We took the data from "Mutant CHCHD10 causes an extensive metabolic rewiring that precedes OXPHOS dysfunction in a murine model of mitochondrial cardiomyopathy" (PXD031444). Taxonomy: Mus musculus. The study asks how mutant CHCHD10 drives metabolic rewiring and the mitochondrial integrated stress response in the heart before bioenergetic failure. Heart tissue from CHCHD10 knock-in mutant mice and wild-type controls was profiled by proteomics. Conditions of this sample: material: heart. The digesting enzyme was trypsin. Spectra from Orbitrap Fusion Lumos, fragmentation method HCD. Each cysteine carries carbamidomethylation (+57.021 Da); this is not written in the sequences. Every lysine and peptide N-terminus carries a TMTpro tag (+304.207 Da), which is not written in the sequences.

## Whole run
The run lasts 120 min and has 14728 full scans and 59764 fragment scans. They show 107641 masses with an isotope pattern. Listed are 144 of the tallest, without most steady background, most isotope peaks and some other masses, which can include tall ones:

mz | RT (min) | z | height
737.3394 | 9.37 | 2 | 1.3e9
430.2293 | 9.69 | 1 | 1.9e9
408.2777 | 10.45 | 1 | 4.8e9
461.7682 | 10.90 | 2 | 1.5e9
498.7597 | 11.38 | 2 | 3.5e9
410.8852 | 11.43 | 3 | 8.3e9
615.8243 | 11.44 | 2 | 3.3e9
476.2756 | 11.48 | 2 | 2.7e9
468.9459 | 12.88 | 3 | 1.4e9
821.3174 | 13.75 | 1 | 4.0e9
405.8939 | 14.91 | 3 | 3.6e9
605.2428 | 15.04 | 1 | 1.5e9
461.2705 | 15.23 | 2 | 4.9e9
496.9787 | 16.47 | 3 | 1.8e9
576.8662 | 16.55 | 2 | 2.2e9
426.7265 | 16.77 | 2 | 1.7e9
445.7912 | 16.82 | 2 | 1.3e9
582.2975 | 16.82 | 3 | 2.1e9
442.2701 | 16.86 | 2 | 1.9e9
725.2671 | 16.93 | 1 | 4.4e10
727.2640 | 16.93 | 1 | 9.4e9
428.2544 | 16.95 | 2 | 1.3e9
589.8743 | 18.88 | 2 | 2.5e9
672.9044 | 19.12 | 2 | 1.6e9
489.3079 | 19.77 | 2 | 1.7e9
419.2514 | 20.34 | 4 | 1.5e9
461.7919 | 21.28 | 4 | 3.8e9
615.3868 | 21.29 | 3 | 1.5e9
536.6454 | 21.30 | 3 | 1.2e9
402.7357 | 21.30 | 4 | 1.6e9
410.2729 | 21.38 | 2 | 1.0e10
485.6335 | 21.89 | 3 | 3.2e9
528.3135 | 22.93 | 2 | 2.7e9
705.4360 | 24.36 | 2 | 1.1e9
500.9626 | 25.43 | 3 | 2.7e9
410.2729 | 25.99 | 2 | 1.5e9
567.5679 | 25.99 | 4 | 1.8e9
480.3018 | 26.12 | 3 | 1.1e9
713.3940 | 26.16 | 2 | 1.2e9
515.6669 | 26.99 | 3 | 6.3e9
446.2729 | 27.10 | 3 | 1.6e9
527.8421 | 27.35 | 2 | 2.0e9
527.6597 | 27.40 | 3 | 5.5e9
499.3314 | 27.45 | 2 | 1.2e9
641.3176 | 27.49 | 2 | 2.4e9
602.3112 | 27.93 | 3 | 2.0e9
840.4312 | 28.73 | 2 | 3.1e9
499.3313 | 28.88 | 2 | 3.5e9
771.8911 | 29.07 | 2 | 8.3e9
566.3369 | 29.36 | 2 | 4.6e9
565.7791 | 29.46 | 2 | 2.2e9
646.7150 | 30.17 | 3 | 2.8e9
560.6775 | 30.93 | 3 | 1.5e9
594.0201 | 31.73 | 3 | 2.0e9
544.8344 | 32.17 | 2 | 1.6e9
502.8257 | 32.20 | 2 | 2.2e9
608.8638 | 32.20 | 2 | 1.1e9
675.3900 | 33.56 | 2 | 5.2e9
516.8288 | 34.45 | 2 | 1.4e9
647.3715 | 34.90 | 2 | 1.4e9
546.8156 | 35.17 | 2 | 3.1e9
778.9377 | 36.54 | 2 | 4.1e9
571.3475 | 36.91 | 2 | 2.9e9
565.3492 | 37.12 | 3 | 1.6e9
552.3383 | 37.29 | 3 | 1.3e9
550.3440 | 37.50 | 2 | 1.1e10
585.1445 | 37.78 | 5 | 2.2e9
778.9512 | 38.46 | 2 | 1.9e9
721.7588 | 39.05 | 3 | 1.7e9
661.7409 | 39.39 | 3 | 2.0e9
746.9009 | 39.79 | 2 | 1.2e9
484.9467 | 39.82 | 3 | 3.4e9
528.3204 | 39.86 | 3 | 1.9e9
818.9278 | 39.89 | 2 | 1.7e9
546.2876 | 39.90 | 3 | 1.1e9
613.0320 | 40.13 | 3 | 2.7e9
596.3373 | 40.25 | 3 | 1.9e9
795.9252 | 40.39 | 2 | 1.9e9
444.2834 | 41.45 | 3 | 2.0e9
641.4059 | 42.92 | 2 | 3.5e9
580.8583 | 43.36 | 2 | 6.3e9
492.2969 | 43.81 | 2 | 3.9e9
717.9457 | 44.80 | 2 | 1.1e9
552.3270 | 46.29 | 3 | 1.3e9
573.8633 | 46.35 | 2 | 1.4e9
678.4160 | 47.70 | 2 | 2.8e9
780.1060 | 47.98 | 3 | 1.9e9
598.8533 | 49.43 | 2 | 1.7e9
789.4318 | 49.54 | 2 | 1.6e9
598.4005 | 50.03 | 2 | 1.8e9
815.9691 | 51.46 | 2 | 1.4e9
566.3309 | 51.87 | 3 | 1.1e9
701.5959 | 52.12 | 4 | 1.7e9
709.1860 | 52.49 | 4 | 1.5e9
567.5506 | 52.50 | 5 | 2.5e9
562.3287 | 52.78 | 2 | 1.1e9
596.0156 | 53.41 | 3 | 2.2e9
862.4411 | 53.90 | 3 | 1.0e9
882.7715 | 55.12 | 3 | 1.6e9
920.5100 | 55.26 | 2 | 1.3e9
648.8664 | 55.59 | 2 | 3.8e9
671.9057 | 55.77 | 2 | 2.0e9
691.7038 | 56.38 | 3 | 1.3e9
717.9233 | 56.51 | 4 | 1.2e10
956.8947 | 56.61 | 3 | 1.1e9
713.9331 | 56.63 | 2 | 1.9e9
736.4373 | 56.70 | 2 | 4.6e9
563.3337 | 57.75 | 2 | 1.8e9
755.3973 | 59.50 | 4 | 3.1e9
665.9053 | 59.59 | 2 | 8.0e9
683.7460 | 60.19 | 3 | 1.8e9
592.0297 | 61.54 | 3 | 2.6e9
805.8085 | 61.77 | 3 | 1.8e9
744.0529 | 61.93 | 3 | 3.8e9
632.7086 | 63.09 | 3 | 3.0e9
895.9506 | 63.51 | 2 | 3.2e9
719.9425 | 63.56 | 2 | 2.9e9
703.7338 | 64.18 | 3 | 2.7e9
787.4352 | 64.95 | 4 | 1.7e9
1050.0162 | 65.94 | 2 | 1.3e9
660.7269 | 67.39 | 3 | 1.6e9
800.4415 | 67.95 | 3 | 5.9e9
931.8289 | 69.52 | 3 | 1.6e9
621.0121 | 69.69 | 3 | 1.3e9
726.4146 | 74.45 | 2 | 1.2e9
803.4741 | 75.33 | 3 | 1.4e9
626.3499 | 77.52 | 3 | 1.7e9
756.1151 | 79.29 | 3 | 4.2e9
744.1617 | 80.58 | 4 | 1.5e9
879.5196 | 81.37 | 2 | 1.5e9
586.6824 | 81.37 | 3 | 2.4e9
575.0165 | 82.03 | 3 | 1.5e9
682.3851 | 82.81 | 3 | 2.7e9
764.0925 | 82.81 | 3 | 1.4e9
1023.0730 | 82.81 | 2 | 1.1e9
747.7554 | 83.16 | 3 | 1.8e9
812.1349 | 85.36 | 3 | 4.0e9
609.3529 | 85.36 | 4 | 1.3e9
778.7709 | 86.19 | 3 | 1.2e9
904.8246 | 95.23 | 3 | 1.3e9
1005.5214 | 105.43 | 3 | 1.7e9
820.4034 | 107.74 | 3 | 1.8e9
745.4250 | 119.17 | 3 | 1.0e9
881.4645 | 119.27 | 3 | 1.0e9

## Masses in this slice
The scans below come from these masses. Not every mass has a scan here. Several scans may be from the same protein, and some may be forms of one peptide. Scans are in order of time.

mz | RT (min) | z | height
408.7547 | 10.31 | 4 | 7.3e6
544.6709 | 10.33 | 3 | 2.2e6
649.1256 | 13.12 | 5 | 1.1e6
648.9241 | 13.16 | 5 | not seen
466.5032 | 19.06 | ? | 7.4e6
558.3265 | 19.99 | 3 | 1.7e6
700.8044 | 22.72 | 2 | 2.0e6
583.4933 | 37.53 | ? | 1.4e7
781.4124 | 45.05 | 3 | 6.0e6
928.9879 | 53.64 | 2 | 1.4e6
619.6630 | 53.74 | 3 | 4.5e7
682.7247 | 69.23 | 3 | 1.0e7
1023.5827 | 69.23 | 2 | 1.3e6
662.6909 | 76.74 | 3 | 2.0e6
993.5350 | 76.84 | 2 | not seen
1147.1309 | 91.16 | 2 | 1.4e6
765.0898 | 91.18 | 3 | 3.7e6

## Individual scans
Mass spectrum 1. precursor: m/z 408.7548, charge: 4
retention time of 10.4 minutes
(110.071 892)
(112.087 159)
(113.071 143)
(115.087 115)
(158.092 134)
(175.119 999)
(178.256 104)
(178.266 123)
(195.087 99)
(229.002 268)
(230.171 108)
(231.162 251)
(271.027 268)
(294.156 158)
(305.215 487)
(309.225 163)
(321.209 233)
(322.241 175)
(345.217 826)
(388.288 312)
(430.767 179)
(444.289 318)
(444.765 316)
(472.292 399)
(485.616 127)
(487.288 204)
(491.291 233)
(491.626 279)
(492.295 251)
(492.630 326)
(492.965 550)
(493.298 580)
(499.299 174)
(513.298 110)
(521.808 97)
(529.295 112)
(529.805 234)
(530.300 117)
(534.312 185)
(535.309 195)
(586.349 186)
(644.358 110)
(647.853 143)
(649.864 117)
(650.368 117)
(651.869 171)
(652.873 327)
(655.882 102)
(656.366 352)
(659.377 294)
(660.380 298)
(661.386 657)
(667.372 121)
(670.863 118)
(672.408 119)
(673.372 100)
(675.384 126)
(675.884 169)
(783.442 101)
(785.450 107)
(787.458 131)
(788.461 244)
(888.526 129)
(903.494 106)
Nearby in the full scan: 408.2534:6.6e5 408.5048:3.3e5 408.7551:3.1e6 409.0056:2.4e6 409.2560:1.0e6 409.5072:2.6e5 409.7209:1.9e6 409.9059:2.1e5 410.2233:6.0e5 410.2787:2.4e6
Peak annotations: 175.119 = y1 +R, 472.292 = y5(2+), 529.805 = y6(2+) +D, 586.349 = y7(2+) +I, 231.162 = b1(2+) +R, 345.217 = b3(2+) +ID, 888.526 = b5 +AQ, 444.765 = b5(2+), 513.298 = b6(2+) +H, 158.092 = y1-17, 110.071 = immonium H, 112.087 = immonium R-17, 305.215 = tag ion
Rank 1: RIDAQHKR, 0.99

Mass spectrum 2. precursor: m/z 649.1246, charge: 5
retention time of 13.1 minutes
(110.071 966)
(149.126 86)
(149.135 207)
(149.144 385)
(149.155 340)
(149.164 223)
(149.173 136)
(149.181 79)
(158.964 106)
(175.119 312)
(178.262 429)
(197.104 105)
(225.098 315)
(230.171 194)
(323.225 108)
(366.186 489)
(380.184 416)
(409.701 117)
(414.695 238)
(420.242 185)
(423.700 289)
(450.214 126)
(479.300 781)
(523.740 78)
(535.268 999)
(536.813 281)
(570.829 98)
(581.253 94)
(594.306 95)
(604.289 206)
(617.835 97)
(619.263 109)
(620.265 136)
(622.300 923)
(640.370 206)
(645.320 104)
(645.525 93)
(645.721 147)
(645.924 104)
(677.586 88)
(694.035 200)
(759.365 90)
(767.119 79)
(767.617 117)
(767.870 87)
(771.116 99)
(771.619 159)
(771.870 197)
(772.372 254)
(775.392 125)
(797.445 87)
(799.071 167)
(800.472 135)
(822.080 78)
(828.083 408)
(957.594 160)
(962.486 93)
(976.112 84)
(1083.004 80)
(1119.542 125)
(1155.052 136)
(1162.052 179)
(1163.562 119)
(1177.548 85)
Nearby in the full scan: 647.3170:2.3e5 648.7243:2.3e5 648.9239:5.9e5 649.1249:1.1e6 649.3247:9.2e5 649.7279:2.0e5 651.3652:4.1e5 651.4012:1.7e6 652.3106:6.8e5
Peak annotations: 175.119 = y1 +R, 957.594 = y5, 479.300 = y5(2+), 536.813 = y6(2+) +D, 694.035 = y12(3+), 775.392 = y14(3+) +ED, 799.071 = y15(3+) +A, 828.083 = y16(3+) +S, 420.242 = b1 +D, 535.268 = b2 +D, 622.300 = b3 +S, 759.365 = b4 +H, 380.184 = b4(2+), 423.700 = b5(2+) +S, 523.740 = b7(2+) +AE, 581.253 = b8(2+) +D, 604.289 = b3-18, 414.695 = b5-18(2+), 450.214 = b6-18(2+), 594.306 = a3, 645.320 = prec-18(5+), 197.104 = int(SH-28), 225.098 = int(SH), 110.071 = immonium H, 645.525 = prec-18(5+) M+1, 645.721 = prec-18(5+) M+2, 645.924 = prec-18(5+) M+3
Rank 1: DDSHSAEDSEDEKDDHKNVR via the M+1 peak, 0.99

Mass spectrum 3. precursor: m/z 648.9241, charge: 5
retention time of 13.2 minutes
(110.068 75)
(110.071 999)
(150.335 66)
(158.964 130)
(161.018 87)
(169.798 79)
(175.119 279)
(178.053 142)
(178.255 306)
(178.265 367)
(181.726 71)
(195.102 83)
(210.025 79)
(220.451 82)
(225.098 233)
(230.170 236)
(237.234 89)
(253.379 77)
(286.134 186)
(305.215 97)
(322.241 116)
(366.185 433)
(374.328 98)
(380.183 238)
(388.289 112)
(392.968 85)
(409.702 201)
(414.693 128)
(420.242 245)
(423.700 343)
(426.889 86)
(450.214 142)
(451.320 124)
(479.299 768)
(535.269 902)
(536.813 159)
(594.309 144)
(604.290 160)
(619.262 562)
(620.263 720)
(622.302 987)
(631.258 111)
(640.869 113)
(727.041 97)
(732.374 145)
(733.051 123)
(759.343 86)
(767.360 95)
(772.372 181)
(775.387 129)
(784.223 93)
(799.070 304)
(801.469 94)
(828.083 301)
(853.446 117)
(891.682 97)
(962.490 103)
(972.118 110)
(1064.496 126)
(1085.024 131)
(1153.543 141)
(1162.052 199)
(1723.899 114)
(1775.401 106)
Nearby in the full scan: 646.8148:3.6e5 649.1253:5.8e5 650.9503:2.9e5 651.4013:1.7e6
Peak annotations: 175.119 = y1 +R, 479.299 = y5(2+), 536.813 = y6(2+) +D, 732.374 = y13(3+), 775.387 = y14(3+) +E, 799.070 = y15(3+) +A, 828.083 = y16(3+) +S, 420.242 = b1 +D, 535.269 = b2 +D, 622.302 = b3 +S, 380.183 = b4(2+) +H, 423.700 = b5(2+) +S, 801.469 = y8-18(2+), 604.290 = b3-18, 414.693 = b5-18(2+), 450.214 = b6-18(2+), 594.309 = a3, 225.098 = int(SH), 110.071 = immonium H, 305.215 = tag ion
Rank 1: DDSHSAEDSEDEKDDHKNVR, 0.99

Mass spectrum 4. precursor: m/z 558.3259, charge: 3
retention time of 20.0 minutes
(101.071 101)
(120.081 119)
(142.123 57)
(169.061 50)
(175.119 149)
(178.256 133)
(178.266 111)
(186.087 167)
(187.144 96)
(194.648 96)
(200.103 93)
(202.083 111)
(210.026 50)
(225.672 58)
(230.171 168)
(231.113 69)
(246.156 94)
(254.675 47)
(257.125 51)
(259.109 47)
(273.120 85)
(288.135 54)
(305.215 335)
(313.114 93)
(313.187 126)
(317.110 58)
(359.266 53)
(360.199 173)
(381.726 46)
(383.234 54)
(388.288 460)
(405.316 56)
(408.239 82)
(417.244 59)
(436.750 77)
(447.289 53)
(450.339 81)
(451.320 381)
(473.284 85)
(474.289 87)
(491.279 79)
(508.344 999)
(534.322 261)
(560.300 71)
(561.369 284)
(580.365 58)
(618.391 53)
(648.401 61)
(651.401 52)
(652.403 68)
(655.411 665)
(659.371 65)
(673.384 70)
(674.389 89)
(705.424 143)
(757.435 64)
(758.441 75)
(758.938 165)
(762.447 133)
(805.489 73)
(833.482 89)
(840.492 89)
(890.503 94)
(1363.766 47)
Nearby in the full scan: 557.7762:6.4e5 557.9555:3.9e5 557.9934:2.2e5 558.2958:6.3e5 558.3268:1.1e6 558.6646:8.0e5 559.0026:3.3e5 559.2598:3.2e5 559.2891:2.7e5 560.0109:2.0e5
Peak annotations: nothing assigned
Rank 1: none found

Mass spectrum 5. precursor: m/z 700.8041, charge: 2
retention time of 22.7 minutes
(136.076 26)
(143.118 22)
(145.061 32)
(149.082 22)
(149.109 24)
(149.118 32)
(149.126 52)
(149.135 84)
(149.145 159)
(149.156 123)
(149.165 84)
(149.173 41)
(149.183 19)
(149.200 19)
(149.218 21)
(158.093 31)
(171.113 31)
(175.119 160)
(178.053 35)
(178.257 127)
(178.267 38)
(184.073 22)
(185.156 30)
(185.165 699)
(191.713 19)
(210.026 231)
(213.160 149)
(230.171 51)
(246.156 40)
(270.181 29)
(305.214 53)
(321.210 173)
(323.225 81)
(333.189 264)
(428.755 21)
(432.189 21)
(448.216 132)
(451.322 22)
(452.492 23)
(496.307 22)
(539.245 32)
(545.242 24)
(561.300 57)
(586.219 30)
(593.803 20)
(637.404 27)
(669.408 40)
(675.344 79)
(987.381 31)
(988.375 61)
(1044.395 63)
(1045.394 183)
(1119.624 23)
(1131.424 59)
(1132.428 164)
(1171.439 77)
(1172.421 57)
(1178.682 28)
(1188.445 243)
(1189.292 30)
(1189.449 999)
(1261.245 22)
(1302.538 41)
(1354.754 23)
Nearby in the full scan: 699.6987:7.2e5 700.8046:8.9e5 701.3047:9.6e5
Peak annotations: nothing assigned
Rank 1: no confident match

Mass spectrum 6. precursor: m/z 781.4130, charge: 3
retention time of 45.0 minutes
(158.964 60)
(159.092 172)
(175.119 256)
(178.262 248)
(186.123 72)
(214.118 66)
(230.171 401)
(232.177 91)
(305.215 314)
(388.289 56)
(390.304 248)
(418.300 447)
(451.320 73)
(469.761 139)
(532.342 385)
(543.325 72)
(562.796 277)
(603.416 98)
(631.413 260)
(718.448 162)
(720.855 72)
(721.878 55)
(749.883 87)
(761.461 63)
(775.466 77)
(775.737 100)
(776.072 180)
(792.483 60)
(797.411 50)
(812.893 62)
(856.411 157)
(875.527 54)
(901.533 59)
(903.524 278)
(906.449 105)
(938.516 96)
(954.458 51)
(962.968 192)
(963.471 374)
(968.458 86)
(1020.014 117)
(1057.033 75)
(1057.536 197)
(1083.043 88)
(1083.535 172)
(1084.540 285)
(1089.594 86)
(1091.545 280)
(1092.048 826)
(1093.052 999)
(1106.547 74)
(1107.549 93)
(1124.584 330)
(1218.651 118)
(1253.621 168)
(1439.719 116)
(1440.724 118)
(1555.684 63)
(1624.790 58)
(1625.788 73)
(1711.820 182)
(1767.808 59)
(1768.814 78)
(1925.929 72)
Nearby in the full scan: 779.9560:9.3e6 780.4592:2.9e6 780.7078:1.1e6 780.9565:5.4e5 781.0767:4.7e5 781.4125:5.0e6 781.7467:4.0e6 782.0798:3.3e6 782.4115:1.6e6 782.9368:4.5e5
Peak annotations: 175.119 = y1 +R, 938.516 = y5, 469.761 = y5(2+), 1124.584 = y7 +GE, 562.796 = y7(2+), 1253.621 = y8 +E, 1439.719 = y9 +W, 1624.790 = y11 +GQ, 812.893 = y11(2+), 1711.820 = y12 +S, 856.411 = y12(2+), 962.968 = y14(2+) +NV, 418.300 = b1 +I, 532.342 = b2 +N, 631.413 = b3 +V, 718.448 = b4 +S, 775.466 = b5 +G, 903.524 = b6 +Q, 1089.594 = b7 +W, 1218.651 = b8 +E, 761.461 = y4-17, 1107.549 = y7-17, 954.458 = y14-17(2+), 390.304 = a1, 603.416 = a3, 875.527 = a6, 775.737 = prec-17(3+), 186.123 = int(NV-28), 214.118 = int(NV), 159.092 = immonium W, 305.215 = tag ion, 776.072 = prec-17(3+) M+1, 963.471 = y14(2+) M+1, 1440.724 = y9 M+1, 1625.788 = y11 M+1
Rank 1: INVSGQWEGECNGKR, 0.99

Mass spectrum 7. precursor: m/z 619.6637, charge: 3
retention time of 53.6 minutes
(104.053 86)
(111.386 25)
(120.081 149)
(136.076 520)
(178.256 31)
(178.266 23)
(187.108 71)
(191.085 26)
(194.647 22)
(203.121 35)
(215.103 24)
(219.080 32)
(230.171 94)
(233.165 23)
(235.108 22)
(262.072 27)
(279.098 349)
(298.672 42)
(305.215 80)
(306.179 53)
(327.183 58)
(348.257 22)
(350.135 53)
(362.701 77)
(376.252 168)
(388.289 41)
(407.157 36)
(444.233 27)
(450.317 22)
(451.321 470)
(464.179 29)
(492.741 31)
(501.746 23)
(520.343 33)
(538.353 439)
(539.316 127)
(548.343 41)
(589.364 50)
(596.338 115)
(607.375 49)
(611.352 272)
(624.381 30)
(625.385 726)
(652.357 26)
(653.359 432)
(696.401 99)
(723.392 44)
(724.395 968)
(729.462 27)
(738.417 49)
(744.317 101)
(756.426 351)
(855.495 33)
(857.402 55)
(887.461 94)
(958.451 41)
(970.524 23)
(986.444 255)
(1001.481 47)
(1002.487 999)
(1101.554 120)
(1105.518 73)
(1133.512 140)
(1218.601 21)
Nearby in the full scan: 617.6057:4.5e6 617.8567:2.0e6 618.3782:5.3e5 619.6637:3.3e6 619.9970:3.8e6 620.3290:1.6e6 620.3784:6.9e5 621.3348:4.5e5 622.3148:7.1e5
Peak annotations: 451.321 = y1 +K, 538.353 = y2 +S, 625.385 = y3 +S, 756.426 = y4 +M, 855.495 = y5 +V, 970.524 = y6 +D, 376.252 = b1 +A, 539.316 = b2 +Y, 596.338 = b3 +G, 653.359 = b4 +G, 724.395 = b5 +A, 887.461 = b6 +Y, 1002.487 = b7 +D, 1101.554 = b8 +V, 520.343 = y2-18, 607.375 = y3-18, 738.417 = y4-18, 348.257 = a1, 696.401 = a5, 187.108 = int(DV-28), 191.085 = int(MS-28), 215.103 = int(DV), 219.080 = int(MS), 235.108 = int(AY), 279.098 = int(YD), 350.135 = int(AYD), 407.157 = int(GAYD), 104.053 = immonium M, 136.076 = immonium Y, 305.215 = tag ion
Rank 1: AYGGAYDVMSSK, 0.99

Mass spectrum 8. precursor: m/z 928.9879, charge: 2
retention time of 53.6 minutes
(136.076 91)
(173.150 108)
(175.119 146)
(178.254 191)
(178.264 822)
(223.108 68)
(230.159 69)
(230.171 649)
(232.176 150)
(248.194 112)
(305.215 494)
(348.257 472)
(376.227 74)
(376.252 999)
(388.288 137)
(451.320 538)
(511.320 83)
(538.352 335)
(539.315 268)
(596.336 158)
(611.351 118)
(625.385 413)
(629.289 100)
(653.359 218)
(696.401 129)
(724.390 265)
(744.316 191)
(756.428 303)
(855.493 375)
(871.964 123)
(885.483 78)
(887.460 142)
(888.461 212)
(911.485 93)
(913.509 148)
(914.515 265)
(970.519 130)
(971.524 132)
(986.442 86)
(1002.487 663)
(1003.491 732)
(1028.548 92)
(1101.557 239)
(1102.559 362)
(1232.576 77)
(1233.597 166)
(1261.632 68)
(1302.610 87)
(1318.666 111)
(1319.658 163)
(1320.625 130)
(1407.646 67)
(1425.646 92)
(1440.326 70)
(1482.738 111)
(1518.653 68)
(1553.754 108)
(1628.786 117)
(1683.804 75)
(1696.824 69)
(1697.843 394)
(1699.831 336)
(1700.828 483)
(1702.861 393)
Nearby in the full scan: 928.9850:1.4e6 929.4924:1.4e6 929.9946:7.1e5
The same neutral mass as scan 7, in a different charge state and at about the same time. Shared peaks include that scan's b7, b8, y1, y2, y3, y4, y5 and y6.
Peak annotations: 451.320 = y1 +K, 538.352 = y2 +S, 625.385 = y3 +S, 756.428 = y4 +M, 855.493 = y5 +V, 970.519 = y6 +D, 1261.632 = y9 +GAY, 1318.666 = y10 +G, 376.252 = b1 +A, 539.315 = b2 +Y, 596.336 = b3 +G, 653.359 = b4 +G, 724.390 = b5 +A, 887.460 = b6 +Y, 1002.487 = b7 +D, 1101.557 = b8 +V, 348.257 = a1, 511.320 = a2, 696.401 = a5, 136.076 = immonium Y, 305.215 = tag ion, 971.524 = y6 M+1, 1003.491 = b7 M+1, 1319.658 = y10 M+1
Rank 1: AYGGAYDVMSSK, 0.99

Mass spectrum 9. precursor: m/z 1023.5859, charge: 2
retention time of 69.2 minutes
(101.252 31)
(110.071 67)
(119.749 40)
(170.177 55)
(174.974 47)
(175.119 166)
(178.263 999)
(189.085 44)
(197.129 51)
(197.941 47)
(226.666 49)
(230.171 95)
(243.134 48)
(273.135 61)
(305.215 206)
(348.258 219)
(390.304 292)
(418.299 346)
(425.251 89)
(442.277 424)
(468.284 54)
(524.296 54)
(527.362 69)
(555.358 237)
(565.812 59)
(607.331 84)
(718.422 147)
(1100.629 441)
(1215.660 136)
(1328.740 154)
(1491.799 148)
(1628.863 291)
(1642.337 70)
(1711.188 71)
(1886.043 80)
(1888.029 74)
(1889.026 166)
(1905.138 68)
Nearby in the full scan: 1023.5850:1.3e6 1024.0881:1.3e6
Peak annotations: 175.119 = y1 +R, 442.277 = y4 +PVA, 1100.629 = y10, 1215.660 = y11 +D, 1328.740 = y12 +L, 1491.799 = y13 +Y, 1628.863 = y14 +H, 418.299 = b1 +I, 555.358 = b2 +H, 718.422 = b3 +Y, 425.251 = y4-17, 565.812 = b7-18(2+), 390.304 = a1, 527.362 = a2, 197.129 = int(PV), 243.134 = int(IE), 110.071 = immonium H, 305.215 = tag ion
Rank 1: IHYLDTTTLIEPVAR, 0.99

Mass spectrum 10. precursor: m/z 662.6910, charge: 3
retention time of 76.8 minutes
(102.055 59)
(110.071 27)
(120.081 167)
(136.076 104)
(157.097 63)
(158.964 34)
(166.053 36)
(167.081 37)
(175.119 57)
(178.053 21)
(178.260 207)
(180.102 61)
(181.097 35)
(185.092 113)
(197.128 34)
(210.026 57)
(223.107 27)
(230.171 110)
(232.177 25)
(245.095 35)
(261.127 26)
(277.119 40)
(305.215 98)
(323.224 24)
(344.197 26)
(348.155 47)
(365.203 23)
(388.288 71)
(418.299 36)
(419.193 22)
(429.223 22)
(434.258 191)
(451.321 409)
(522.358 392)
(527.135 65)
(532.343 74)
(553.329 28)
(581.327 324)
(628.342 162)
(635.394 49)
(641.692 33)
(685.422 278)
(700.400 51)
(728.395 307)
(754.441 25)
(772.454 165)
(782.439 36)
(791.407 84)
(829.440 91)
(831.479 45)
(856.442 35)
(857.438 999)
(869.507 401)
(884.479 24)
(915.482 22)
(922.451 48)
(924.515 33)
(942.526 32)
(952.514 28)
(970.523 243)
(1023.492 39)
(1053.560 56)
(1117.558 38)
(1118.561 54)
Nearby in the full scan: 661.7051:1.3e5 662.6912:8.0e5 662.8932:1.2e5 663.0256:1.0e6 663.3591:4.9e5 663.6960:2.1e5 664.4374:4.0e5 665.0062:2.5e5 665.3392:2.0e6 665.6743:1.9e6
Peak annotations: 451.321 = y1 +K, 522.358 = y2 +A, 685.422 = y3 +Y, 772.454 = y4 +S, 869.507 = y5 +P, 434.258 = b1 +E, 581.327 = b2 +F, 728.395 = b3 +F, 857.438 = b4 +E, 970.523 = b5 +I, 1117.558 = b6 +M(ox), 754.441 = y4-18, 952.514 = b5-18, 1053.560 = b6-64, 553.329 = a2, 700.400 = a3, 829.440 = a4, 942.526 = a5, 157.097 = int(PS-28), 167.081 = int(PS-18), 185.092 = int(PS), 245.095 = int(M(ox)P), 261.127 = int(IM(ox)), 277.119 = int(FE), 348.155 = int(PSY), 419.193 = int(PSYA), 102.055 = immonium E, 120.081 = immonium F, 136.076 = immonium Y, 305.215 = tag ion
Rank 1: EFFEIM(ox)PSYAK, 0.99

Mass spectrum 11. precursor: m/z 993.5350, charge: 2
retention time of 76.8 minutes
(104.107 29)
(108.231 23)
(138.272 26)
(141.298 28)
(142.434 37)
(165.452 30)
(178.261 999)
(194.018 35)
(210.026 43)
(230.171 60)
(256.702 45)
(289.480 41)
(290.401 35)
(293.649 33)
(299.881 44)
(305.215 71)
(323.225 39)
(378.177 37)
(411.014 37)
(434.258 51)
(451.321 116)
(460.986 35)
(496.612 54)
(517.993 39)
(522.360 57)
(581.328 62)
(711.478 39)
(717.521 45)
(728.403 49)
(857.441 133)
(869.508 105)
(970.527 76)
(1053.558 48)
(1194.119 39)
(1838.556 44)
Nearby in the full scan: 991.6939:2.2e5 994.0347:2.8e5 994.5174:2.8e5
Same neutral mass as scan 10, in a different charge state and at about the same time. The peaks in common include that scan's b1, b2, b3, b4, b5, y1, y2 and y5.
Peak annotations: 451.321 = y1 +K, 522.360 = y2 +A, 869.508 = y5 +PSY, 434.258 = b1 +E, 581.328 = b2 +F, 728.403 = b3 +F, 857.441 = b4 +E, 970.527 = b5 +I, 1053.558 = b6-64, 305.215 = tag ion
Rank 1: EFFEIM(ox)PSYAK, 0.99

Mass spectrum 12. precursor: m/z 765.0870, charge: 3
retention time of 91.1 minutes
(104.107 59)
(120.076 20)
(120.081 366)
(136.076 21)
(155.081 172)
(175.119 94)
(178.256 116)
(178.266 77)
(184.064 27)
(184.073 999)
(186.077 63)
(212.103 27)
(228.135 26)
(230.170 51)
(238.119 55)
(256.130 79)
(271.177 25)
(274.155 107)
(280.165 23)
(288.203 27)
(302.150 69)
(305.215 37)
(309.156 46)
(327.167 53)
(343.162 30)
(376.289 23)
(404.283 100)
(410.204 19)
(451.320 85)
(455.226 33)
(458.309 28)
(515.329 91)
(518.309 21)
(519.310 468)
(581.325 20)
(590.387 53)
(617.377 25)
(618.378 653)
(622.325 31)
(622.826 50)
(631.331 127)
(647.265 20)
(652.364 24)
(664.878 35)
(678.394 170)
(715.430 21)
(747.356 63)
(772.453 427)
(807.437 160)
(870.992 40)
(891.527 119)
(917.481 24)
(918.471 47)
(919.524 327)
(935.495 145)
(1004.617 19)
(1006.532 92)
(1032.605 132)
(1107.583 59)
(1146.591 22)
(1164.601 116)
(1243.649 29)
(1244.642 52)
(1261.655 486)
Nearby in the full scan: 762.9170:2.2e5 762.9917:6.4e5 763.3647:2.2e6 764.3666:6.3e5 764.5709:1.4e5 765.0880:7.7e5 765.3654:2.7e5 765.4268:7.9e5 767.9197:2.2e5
Peak annotations: 175.119 = y1 +R, 288.203 = y2 +I, 458.309 = y4 +GI, 515.329 = y5 +G, 678.394 = y6 +Y, 807.437 = y7 +E, 935.495 = y8 +Q, 1006.532 = y9 +A, 1107.583 = y10 +T, 1164.601 = y11 +G, 1261.655 = y12 +P, 631.331 = y12(2+), 404.283 = b1 +V, 519.310 = b2 +D, 618.378 = b3 +V, 715.430 = b4 +P, 772.453 = b5 +G, 919.524 = b6 +F, 1032.605 = b7 +L, 271.177 = y2-17, 917.481 = y8-18, 918.471 = y8-17, 1146.591 = y11-18, 1243.649 = y12-18, 622.325 = y12-18(2+), 376.289 = a1, 590.387 = a3, 891.527 = a6, 1004.617 = a7, 155.081 = int(PG), 228.135 = int(GGI), 238.119 = int(PGT-18), 256.130 = int(PGT), 302.150 = int(PGF), 327.167 = int(PGTA), 455.226 = int(PGTAQ), 120.081 = immonium F, 136.076 = immonium Y, 305.215 = tag ion
Rank 1: VDVPGFLPGTAQEYGGIIR, 0.99

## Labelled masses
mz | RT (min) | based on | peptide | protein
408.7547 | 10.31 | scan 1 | RIDAQHKR | Pccb
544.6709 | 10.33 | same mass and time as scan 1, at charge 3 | RIDAQHKR | Pccb
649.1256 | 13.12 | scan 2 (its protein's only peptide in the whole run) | DDSHSAEDSEDEKDDHKNVR via the M+1 peak | Nucks1 (rests on one peptide)
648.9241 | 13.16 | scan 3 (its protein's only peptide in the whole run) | DDSHSAEDSEDEKDDHKNVR | Nucks1 (rests on one peptide)
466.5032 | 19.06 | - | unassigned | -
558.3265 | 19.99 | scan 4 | unassigned | -
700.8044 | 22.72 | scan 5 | unassigned | -
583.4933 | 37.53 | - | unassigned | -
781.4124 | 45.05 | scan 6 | INVSGQWEGECNGKR | Crk
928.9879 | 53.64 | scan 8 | AYGGAYDVMSSK | Pccb
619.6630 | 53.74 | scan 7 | AYGGAYDVMSSK | Pccb
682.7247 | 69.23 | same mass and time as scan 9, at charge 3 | IHYLDTTTLIEPVAR | Crk
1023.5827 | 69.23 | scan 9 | IHYLDTTTLIEPVAR | Crk
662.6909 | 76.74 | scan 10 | EFFEIM(ox)PSYAK | Pccb
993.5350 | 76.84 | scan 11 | EFFEIM(ox)PSYAK | Pccb
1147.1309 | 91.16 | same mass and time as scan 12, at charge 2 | VDVPGFLPGTAQEYGGIIR | Pccb
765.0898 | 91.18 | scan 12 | VDVPGFLPGTAQEYGGIIR | Pccb

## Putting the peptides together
- Scans 1, 7, 8, 10, 11 and 12: 4 peptides of Propionyl-CoA carboxylase beta chain, mitochondrial (Pccb, Q99MN9). These scans cover residues 56-63, 330-340, 394-412 and 436-447 of its 541 residues.
- Scans 6 and 9: 2 peptides of Adapter molecule crk (Crk, Q64010). These scans cover residues 106-120 and 269-283 of its 304 residues.